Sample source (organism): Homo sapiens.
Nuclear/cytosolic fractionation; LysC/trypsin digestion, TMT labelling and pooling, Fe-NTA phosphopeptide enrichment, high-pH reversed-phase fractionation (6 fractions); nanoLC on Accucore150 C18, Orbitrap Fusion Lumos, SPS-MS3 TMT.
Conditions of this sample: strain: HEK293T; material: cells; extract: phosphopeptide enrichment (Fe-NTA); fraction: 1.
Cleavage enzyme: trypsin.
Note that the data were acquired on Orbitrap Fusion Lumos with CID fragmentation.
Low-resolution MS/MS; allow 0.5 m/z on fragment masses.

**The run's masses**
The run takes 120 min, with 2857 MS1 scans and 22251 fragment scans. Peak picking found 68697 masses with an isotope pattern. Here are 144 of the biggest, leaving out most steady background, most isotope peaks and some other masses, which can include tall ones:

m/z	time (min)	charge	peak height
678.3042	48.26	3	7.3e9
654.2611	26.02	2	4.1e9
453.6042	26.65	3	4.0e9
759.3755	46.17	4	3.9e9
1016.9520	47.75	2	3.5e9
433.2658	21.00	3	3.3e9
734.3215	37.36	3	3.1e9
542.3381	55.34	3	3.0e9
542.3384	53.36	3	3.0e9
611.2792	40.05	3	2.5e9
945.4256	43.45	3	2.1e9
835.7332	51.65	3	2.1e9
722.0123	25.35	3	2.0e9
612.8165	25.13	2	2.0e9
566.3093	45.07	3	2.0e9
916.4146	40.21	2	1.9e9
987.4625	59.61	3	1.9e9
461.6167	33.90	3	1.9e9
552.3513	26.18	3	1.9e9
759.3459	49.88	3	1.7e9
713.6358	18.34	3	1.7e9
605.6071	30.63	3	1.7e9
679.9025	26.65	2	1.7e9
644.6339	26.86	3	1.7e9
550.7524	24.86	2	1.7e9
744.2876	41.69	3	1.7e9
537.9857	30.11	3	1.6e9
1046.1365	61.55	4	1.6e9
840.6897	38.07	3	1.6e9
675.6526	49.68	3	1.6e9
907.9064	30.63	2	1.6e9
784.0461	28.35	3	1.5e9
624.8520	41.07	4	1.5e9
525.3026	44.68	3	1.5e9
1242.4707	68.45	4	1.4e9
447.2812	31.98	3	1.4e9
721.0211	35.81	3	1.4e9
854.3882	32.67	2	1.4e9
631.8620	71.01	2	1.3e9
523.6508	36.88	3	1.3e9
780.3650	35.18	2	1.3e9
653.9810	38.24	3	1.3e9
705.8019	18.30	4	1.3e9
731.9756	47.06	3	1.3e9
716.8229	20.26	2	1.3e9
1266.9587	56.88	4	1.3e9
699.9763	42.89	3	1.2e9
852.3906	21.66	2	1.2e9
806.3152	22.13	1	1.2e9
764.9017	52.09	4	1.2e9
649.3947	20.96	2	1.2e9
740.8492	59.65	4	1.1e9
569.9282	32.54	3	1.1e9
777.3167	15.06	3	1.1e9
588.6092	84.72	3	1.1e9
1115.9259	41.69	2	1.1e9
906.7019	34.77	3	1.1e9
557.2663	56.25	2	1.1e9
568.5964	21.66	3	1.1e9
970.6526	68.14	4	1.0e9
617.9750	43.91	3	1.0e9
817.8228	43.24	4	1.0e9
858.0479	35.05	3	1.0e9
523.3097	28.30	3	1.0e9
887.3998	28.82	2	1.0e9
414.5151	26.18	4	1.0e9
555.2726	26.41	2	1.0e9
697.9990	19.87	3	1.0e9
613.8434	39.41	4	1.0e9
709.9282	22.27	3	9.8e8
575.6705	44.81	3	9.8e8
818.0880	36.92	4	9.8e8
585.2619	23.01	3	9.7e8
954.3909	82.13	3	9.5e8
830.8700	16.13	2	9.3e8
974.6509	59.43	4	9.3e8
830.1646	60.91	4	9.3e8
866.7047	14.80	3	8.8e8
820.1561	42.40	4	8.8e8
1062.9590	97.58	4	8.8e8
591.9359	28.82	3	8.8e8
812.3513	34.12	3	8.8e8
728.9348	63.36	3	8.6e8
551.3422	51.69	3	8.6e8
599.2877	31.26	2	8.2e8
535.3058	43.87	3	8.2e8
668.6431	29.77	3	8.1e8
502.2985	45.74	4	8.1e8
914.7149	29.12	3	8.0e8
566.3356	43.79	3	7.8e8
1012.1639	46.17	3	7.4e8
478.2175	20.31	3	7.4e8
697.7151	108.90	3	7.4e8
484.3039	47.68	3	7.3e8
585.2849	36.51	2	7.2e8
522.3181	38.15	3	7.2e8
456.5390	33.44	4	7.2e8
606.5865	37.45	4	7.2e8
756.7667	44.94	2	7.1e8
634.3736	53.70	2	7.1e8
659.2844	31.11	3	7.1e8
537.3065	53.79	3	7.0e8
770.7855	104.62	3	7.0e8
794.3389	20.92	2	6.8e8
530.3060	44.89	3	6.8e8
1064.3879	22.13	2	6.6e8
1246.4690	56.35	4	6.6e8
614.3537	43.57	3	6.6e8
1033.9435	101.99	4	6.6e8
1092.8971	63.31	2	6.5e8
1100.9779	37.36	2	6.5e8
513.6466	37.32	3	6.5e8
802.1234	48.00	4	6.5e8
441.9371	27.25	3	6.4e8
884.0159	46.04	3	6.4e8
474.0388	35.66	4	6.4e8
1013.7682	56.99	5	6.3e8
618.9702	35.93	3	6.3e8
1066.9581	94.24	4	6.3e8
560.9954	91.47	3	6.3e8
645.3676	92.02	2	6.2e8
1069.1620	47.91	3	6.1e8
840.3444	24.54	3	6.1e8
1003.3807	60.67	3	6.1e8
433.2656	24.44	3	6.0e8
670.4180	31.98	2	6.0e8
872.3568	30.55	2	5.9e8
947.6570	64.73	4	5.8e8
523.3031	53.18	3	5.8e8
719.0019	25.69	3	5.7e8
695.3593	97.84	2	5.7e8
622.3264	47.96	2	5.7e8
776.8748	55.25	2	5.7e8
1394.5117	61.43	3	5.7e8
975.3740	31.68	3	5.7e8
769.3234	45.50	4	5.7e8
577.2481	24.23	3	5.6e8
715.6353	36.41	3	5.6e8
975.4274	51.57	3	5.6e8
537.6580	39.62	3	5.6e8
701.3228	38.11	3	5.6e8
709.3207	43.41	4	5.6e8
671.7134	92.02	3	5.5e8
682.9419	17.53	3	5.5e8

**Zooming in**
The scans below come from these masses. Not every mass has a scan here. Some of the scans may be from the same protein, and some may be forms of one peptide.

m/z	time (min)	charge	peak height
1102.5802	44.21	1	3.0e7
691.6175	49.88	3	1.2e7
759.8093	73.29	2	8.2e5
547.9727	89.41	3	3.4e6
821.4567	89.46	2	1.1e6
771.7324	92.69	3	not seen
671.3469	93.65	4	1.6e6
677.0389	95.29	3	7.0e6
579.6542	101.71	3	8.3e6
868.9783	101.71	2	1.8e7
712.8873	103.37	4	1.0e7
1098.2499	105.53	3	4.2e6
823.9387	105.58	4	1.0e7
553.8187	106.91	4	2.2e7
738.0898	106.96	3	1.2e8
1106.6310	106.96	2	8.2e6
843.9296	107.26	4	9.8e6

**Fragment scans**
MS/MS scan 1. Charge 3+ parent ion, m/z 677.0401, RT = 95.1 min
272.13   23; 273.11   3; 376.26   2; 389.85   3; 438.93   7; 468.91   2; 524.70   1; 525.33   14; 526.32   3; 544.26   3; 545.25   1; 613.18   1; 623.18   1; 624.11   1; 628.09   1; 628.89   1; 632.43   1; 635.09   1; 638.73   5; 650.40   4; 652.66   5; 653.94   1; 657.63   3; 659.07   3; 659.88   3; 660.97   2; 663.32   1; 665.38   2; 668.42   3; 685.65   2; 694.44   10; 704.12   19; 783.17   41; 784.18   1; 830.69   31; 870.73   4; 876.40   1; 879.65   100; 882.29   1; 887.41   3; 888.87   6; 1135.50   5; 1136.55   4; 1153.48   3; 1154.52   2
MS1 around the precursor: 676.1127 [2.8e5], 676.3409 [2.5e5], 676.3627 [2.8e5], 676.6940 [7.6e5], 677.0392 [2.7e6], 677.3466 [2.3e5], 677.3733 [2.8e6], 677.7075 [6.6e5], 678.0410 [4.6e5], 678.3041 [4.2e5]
Top hit: [TMT6plex]-LLS[Phospho]PRPSLLTPTGDPR, fairly confident
Source protein: Nuclear receptor corepressor 2 (NCOR2, Q9Y618)
Peaks accounted for: y2 (272.13) | b5-H3PO4^2 (389.85) | b3-H3PO4 or y14^3 (525.33) | b10^2 (694.44) | y13^2 (704.12) | b14-H3PO4^2 (830.69) | b14^2 (879.65) | y11 (1153.48) | y11 isotope (1154.52)

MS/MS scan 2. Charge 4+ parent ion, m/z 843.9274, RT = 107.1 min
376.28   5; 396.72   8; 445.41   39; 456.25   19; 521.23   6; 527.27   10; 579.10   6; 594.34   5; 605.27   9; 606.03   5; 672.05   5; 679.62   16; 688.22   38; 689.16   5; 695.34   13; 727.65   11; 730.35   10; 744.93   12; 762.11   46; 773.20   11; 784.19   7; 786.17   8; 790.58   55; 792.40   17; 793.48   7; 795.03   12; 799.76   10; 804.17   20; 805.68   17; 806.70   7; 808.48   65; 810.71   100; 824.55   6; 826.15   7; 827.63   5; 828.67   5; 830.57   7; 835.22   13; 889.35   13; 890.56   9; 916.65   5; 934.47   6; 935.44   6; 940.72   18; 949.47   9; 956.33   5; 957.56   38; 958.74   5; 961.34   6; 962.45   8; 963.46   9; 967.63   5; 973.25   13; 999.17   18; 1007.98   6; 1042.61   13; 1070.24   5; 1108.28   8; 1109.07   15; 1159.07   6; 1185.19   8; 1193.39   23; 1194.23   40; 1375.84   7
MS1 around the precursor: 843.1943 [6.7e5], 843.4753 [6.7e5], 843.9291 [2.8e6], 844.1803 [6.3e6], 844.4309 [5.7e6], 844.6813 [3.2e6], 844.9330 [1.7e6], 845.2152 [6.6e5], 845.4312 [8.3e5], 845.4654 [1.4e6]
Top hit: [TMT6plex]-LSGINEIPRPFS[Phospho]PPVTSNTS[Phospho]PPPAAPLAR, leaning / [TMT6plex]-LS[Phospho]GINEIPRPFSPPVTSNTS[Phospho]PPPAAPLAR, doubtful / [TMT6plex]-LSGINEIPRPFS[Phospho]PPVTS[Phospho]NTSPPPAAPLAR, doubtful
Source protein: F-BAR domain only protein 2 (FCHO2, Q0JRZ9)
Peaks accounted for under the best match: y8^2 (396.72) | y9^2 (445.41) | y4 (456.25) | y5 (527.27) | b9^2 (605.27) | y7 (695.34) | b11^2 (727.65) | y14^2 (730.35) | b12-H3PO4^2 (762.11) | y8 (792.40) | y8 isotope (793.48) | b13-H3PO4^2 or b12^2 (810.71) | y9 (889.35) | b7 (956.33) | b15^2 (957.56) | b16-H2O^2 (999.17) | b16^2 (1007.98) | b17-H2O^2 (1042.61) | b18^2 (1109.07) | b19^2 (1159.07)

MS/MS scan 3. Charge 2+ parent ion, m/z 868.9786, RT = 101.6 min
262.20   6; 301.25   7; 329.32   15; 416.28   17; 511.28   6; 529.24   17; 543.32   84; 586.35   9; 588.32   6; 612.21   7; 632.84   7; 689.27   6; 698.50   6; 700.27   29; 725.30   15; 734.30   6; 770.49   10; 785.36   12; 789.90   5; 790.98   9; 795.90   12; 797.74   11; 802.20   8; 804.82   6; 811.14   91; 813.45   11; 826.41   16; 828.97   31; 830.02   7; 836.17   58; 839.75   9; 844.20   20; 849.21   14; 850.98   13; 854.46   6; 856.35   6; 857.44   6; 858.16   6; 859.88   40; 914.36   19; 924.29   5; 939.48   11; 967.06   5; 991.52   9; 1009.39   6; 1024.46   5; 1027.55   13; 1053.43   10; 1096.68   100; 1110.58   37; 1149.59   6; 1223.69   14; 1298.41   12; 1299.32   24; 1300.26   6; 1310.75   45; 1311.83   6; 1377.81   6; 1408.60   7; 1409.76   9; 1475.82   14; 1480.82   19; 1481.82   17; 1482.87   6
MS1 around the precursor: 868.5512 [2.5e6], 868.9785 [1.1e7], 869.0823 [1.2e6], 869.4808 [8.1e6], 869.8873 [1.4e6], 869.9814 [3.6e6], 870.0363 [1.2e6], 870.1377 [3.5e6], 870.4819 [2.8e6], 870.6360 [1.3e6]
Top hit: [TMT6plex]-VSIGNITLS[Phospho]PAISR, confident
Source protein: F-BAR domain only protein 2 (FCHO2, Q0JRZ9)
Peaks accounted for: y2 (262.20) | a1 (301.25) | b1 (329.32) | b2 (416.28) | b3-H2O (511.28) | b3 (529.24) | y5 (543.32) | b4 (586.35) | y6-H3PO4 (612.21) | b5 (700.27) | y7-H3PO4 (725.30) | a6 (785.36) | b6 (813.45) | y8-H3PO4 (826.41) | parent-H2O^2 (859.88) | b7 (914.36) | y8 (924.29) | y9-H3PO4 (939.48) | b8-H2O (1009.39) | b8 (1027.55) | y10-H3PO4 (1053.43) | b9-H3PO4 (1096.68) | y11-H3PO4 (1110.58) | y12-H3PO4 (1223.69) | y13-H3PO4 (1310.75) | y13-H3PO4 isotope (1311.83) | b12-H3PO4 (1377.81) | y13 (1408.60) | b12 (1475.82)

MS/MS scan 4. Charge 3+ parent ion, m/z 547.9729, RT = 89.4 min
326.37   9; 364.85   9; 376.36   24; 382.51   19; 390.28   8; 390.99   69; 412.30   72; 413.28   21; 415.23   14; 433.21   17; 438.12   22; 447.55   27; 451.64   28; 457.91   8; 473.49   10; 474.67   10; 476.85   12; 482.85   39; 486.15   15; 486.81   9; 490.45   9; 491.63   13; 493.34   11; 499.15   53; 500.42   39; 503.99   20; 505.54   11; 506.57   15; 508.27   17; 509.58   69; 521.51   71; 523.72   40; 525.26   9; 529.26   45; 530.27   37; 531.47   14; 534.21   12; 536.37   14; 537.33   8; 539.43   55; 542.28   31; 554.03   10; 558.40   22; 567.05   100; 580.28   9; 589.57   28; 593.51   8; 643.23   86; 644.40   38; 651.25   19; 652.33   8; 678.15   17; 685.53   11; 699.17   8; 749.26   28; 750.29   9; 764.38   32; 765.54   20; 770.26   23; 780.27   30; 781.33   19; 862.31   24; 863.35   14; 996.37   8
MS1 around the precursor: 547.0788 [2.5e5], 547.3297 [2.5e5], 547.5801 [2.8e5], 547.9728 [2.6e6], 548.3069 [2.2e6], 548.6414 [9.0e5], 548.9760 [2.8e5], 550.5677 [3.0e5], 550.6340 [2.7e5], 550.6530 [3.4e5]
Top hit: [TMT6plex]-LS[Phospho]PAALHNGLLAR, confident
Source protein: Fibrosin-1-like protein (FBRSL1, Q9HCM7)
Peaks accounted for: y7^2 (390.99) | y9^2 (482.85) | b7^2 (500.42) | b8-H3PO4^2 (508.27) | y5 (529.26) | y11^2 (567.05) | b4-H3PO4 (580.28) | b10-H3PO4^2 (593.51) | y6 (643.23) | y6 isotope (644.40) | b5-H3PO4 (651.25) | b5-H3PO4 isotope (652.33) | b4 (678.15) | b12-H3PO4^2 (685.53) | b5 (749.26) | b5 isotope (750.29) | b6-H3PO4 (764.38) | b6-H3PO4 isotope (765.54) | y7 (780.27) | y7 isotope (781.33) | b6 (862.31) | b6 isotope (863.35)

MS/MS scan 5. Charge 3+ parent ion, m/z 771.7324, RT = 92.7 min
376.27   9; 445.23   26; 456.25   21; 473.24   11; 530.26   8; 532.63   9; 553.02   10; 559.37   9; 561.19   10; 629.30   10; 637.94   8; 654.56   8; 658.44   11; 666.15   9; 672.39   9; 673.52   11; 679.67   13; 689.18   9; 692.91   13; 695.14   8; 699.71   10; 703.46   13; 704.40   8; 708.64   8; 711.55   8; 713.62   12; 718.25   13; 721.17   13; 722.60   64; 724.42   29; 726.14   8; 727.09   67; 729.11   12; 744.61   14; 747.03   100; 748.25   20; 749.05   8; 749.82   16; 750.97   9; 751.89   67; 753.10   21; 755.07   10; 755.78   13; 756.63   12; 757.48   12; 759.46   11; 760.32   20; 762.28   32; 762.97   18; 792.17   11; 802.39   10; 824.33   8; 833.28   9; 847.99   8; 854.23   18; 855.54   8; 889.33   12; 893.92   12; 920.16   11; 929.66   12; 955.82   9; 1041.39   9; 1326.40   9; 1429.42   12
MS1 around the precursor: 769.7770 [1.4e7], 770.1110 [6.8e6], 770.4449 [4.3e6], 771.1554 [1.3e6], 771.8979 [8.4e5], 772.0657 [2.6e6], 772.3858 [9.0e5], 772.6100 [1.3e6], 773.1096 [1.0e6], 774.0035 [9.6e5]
Top hit: [TMT6plex]-PFSPPVTSNTS[Phospho]PPPAAPLAR, fairly confident
Source protein: F-BAR domain only protein 2 (FCHO2, Q0JRZ9)
Peaks accounted for: y9^2 (445.23) | y4 (456.25) | y11-H3PO4^2 (530.26) | b3 (561.19) | b10^2 (629.30) | b4 (658.44) | y13^2 (679.67) | y9 (889.33) | b15^2 (893.92) | b16^2 (929.66)

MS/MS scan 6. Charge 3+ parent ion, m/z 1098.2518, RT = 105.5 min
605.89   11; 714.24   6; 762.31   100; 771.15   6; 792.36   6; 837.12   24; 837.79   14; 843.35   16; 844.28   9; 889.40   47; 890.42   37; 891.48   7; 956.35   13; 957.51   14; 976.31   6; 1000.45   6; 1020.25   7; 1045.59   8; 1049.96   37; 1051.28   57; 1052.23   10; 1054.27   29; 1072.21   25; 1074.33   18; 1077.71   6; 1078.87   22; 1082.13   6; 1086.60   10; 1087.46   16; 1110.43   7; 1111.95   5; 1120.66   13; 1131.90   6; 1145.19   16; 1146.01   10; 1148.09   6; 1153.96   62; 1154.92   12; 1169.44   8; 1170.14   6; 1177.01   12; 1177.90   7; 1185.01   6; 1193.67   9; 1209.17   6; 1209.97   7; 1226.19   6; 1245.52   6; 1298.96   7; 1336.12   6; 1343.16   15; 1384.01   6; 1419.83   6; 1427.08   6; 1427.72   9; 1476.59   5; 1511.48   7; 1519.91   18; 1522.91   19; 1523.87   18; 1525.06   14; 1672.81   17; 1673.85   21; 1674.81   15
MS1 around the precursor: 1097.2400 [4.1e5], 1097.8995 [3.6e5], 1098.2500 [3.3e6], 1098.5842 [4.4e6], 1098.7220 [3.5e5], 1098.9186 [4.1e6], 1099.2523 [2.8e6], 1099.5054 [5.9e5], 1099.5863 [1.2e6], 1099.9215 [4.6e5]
Top hit: [TMT6plex]-LSGINEIPRPFS[Phospho]PPVTSNTSPPPAAPLAR, confident
Source protein: F-BAR domain only protein 2 (FCHO2, Q0JRZ9)
Peaks accounted for: b5 (714.24) | b12-H3PO4^2 (762.31) | y8 (792.36) | y17^2 (837.12) | b6 (843.35) | b6 isotope (844.28) | y9 (889.40) | b7 (956.35) | b15^2 (957.51) | y10 (976.31) | b17^2 (1051.28) | y11 (1077.71) | b19-H3PO4^2 (1110.43) | y21^2 (1120.66) | b20-H3PO4^2 (1153.96) | b20-H2O^2 (1193.67) | b23-H3PO4^2 (1298.96) | b12-H3PO4 (1522.91) | b12-H3PO4 isotope (1523.87) | y17 (1672.81) | y17 isotope (1673.85)

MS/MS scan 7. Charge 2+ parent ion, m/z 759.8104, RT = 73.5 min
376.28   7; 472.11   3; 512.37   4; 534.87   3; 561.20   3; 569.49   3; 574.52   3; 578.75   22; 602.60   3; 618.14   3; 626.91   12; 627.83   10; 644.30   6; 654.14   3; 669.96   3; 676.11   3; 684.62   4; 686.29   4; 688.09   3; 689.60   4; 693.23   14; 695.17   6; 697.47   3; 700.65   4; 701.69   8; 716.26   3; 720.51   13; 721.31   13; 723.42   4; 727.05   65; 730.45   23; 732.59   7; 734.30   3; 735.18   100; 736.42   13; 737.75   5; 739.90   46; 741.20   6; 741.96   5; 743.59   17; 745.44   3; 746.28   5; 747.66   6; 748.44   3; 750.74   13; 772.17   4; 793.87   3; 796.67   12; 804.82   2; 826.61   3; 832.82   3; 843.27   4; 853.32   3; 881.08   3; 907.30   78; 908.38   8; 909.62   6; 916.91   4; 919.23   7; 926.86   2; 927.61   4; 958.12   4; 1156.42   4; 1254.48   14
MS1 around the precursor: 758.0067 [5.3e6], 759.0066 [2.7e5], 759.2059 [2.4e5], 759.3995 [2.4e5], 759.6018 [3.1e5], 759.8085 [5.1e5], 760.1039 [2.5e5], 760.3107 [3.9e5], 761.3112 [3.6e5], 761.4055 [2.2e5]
Top hit: [TMT6plex]-LELEEDS[Phospho]EMD, leaning
Source protein: Ribosome biogenesis protein BMS1 homolog (BMS1, Q14692), if the peptide is right
Peaks accounted for: y4 (561.20) | y5 (676.11) | parent-H2O^2 (750.74) | b8-H3PO4 (1156.42) | b8 (1254.48)

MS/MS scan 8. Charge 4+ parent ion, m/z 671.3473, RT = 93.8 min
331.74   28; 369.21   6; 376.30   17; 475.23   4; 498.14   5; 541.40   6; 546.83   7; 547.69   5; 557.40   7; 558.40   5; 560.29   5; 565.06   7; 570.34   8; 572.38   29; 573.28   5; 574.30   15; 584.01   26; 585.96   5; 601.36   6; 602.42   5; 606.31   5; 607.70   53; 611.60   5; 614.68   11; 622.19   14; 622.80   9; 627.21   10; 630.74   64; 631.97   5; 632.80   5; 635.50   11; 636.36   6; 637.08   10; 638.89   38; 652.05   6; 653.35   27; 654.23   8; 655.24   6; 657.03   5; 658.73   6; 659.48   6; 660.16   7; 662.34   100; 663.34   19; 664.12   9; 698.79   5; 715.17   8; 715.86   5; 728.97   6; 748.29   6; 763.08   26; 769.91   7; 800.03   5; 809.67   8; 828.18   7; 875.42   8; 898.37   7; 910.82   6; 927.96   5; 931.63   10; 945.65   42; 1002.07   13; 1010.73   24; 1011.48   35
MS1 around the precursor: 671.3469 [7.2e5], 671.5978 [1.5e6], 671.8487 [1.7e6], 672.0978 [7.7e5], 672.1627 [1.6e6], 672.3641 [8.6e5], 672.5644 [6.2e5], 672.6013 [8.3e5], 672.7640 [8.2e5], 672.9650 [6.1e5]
Top hit: [TMT6plex]-VERPPSPFSM[Oxidation]APQAS[Phospho]LPPVPPR, doubtful / [TMT6plex]-VERPPSPFS[Phospho]M[Oxidation]APQASLPPVPPR, doubtful / [TMT6plex]-VERPPS[Phospho]PFSM[Oxidation]APQASLPPVPPR, doubtful
Source protein: E3 ubiquitin-protein ligase CBL (CBL, P22681), if the peptide is right
Peaks accounted for under the best match: y6^2 (331.74) | y3 (369.21) | b8^2 (570.34) | y12-H3PO4^2 (606.31) | y6 (662.34) | y6 isotope (663.34) | y13^2 (728.97) | b15-H2O^2 (945.65) | b16-H2O^2 (1002.07) | b17-H3PO4^2 (1010.73) | b16^2 (1011.48)

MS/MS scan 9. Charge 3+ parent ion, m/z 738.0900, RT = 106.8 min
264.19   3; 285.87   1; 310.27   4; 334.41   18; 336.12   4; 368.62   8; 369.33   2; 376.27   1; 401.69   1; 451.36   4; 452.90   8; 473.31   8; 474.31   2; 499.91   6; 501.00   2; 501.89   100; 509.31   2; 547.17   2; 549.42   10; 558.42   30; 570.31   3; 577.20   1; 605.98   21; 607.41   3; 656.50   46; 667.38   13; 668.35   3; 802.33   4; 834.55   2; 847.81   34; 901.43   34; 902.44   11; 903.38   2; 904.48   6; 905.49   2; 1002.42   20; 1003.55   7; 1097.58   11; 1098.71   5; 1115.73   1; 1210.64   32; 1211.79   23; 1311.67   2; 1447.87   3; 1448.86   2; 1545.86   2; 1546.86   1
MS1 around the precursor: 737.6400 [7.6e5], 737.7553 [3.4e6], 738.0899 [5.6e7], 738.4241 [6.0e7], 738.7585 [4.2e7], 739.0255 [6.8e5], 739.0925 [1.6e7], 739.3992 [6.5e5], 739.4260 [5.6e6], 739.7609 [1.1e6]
Top hit: [TMT6plex]-TVFPGAVPVLPAS[Phospho]PPPK[TMT6plex], confident
Source protein: Epidermal growth factor receptor substrate 15-like 1 (EPS15L1, Q9UBC2)
Peaks accounted for: y4^2 (334.41) | y5-H3PO4^2 (368.62) | y1 (376.27) | b7^2 (451.36) | y7-H3PO4^2 (452.90) | y2 (473.31) | y2 isotope (474.31) | b8^2 (499.91) | y7^2 (501.89) | b9^2 or y8-H2O^2 (549.42) | y8^2 (558.42) | y3 (570.31) | b10^2 (605.98) | y10-H3PO4^2 (607.41) | y10^2 (656.50) | y4 (667.38) | y4 isotope (668.35) | b6 (802.33) | b7 (901.43) | b7 isotope (902.44) | y7-H3PO4 (904.48) | y7 (1002.42) | y7 isotope (1003.55) | b9 (1097.58) | b9 isotope (1098.71) | b10 (1210.64) | b10 isotope (1211.79) | y10 (1311.67) | b13-H3PO4 (1447.87) | b13-H3PO4 isotope (1448.86) | b13 (1545.86) | b13 isotope (1546.86)

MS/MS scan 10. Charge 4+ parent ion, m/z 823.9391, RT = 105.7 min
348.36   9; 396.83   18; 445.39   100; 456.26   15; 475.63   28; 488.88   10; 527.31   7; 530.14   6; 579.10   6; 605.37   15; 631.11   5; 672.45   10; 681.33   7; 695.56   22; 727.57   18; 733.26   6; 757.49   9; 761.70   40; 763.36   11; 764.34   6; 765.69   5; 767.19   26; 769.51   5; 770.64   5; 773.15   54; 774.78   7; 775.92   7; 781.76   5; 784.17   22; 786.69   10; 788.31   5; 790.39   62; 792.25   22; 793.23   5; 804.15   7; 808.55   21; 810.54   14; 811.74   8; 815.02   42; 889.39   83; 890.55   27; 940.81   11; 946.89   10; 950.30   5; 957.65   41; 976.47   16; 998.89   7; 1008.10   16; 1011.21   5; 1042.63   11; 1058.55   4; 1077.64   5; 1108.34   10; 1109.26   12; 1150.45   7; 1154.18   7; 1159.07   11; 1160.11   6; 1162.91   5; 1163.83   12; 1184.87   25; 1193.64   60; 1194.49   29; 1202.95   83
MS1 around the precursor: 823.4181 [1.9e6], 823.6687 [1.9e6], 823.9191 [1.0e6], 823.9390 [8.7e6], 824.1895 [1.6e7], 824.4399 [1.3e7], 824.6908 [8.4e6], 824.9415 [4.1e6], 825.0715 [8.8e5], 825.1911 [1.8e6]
The same neutral mass as scan 6, at another charge and at about the same time. Shared peaks include that scan's b15^2, y8, y9, y10 and y11.
Top hit: [TMT6plex]-LSGINEIPRPFS[Phospho]PPVTSNTSPPPAAPLAR, leaning / [TMT6plex]-LS[Phospho]GINEIPRPFSPPVTSNTSPPPAAPLAR, doubtful
Source protein: F-BAR domain only protein 2 (FCHO2, Q0JRZ9)
Peaks accounted for under the best match: y7^2 (348.36) | y8^2 (396.83) | y9^2 (445.39) | y4 (456.26) | y10^2 (488.88) | y5 (527.31) | b9^2 (605.37) | y14-H2O^2 (681.33) | y7 (695.56) | b11^2 (727.57) | b12-H3PO4^2 (761.70) | y16^2 (788.31) | y8 (792.25) | y8 isotope (793.23) | b13-H3PO4^2 (810.54) | y9 (889.39) | y9 isotope (890.55) | b15^2 (957.65) | y10 (976.47) | b16^2 (1008.10) | y20^2 or b17-H2O^2 (1042.63) | y11 (1077.64) | b18^2 (1108.34) | b19^2 (1159.07) | b20-H2O^2 (1193.64) | b20^2 (1202.95)

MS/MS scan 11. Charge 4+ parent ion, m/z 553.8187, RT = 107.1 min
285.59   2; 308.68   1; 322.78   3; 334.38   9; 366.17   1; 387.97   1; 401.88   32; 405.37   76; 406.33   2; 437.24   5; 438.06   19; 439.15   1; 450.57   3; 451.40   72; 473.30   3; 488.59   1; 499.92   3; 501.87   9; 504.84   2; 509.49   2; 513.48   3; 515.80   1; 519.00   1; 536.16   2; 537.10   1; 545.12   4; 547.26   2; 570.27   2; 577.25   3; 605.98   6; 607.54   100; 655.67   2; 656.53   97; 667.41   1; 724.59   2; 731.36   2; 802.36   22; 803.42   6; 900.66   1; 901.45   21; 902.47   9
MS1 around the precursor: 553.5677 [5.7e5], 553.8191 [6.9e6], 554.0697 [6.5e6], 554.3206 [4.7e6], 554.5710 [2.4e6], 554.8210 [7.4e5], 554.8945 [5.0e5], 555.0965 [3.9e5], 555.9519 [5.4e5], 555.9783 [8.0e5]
Same neutral mass as scan 9, in a different charge state and at about the same time. The peaks in common include scan 9's b7^2, b8^2, b10^2, y2, y3, y4^2, y7^2 and y10^2.
Top hit: [TMT6plex]-TVFPGAVPVLPAS[Phospho]PPPK[TMT6plex], confident
Source protein: Epidermal growth factor receptor substrate 15-like 1 (EPS15L1, Q9UBC2)
Peaks accounted for: y4^2 (334.38) | b6^2 (401.88) | b7^2 (451.40) | y2 (473.30) | b8^2 (499.92) | y7^2 (501.87) | y8-H3PO4^2 (509.49) | y3 (570.27) | b3 (577.25) | b10^2 (605.98) | y10-H3PO4^2 or y9^2 (607.54) | y10^2 (656.53) | b5 (731.36) | b6 (802.36) | b6 isotope (803.42) | b7 (901.45) | b7 isotope (902.47)

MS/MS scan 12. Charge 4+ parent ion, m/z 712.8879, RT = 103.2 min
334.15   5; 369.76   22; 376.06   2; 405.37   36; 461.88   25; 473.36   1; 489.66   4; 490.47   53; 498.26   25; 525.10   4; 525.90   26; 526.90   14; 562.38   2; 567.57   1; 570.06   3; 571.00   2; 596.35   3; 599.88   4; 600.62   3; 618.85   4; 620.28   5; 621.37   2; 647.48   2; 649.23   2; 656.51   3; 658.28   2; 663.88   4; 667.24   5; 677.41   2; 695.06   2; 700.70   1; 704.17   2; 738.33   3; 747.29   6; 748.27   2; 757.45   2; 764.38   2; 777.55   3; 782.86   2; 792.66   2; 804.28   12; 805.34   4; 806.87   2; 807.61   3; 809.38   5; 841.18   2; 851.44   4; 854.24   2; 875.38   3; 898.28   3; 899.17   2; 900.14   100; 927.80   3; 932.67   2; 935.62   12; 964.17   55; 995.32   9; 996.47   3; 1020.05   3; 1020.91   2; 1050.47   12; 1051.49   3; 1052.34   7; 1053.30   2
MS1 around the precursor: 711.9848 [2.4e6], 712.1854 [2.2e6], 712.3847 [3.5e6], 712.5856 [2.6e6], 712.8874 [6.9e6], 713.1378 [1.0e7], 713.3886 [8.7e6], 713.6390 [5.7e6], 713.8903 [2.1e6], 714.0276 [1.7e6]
Top hit: [TMT6plex]-TPPAAAALGAPPPLVTAAGPPT[Phospho]PPGPPR, confident
Source protein: Fibrosin-1-like protein (FBRSL1, Q9HCM7)
Peaks accounted for: b6^2 (369.76) | b7^2 (405.37) | b8^2 (461.88) | b9^2 (490.47) | y9^2 (498.26) | b3 (525.10) | b10^2 (525.90) | b4 (596.35) | y6 (620.28) | y6 isotope (621.37) | b5 (667.24) | b6 (738.33) | b7 (809.38) | y8 (898.28) | y8 isotope (899.17) | y18^2 (900.14) | y19^2 (935.62) | y20^2 (964.17) | y9 (995.32) | y9 isotope (996.47) | b10 (1050.47) | b10 isotope (1051.49) | y10 (1052.34) | y10 isotope (1053.30)

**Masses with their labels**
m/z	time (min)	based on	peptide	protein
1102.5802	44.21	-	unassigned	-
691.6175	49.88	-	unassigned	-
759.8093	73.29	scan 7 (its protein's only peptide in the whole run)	[TMT6plex]-LELEEDS[Phospho]EMD (uncertain)	BMS1, if the peptide is right (rests on one peptide)
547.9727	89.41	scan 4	[TMT6plex]-LS[Phospho]PAALHNGLLAR	FBRSL1
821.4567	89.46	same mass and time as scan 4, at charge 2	[TMT6plex]-LS[Phospho]PAALHNGLLAR	FBRSL1
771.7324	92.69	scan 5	[TMT6plex]-PFSPPVTSNTS[Phospho]PPPAAPLAR	FCHO2
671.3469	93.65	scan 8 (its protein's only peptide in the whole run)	[TMT6plex]-VERPPSPFSM[Oxidation]APQAS[Phospho]LPPVPPR (only a guess)	CBL, if the peptide is right (rests on one peptide)
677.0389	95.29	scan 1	[TMT6plex]-LLS[Phospho]PRPSLLTPTGDPR	NCOR2
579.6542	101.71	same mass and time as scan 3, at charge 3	[TMT6plex]-VSIGNITLS[Phospho]PAISR	FCHO2
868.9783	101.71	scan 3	[TMT6plex]-VSIGNITLS[Phospho]PAISR	FCHO2
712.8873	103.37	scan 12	[TMT6plex]-TPPAAAALGAPPPLVTAAGPPT[Phospho]PPGPPR	FBRSL1
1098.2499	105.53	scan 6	[TMT6plex]-LSGINEIPRPFS[Phospho]PPVTSNTSPPPAAPLAR	FCHO2
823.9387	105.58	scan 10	[TMT6plex]-LSGINEIPRPFS[Phospho]PPVTSNTSPPPAAPLAR (site uncertain)	FCHO2
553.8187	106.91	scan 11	[TMT6plex]-TVFPGAVPVLPAS[Phospho]PPPK[TMT6plex]	EPS15L1
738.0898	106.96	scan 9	[TMT6plex]-TVFPGAVPVLPAS[Phospho]PPPK[TMT6plex]	EPS15L1
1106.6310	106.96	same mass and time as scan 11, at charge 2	[TMT6plex]-TVFPGAVPVLPAS[Phospho]PPPK[TMT6plex]	EPS15L1
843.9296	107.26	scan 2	[TMT6plex]-LSGINEIPRPFS[Phospho]PPVTSNTS[Phospho]PPPAAPLAR (site uncertain)	FCHO2

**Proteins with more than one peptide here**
- Scans 2, 3, 5, 6 and 10: 3 peptides of F-BAR domain only protein 2 (FCHO2, Q0JRZ9). These scans cover residues 379-392 and 477-505 of its 810 residues.
- Scans 4 and 12: 2 peptides of Fibrosin-1-like protein (FBRSL1, Q9HCM7). These scans cover residues 976-1016 of its 1045 residues.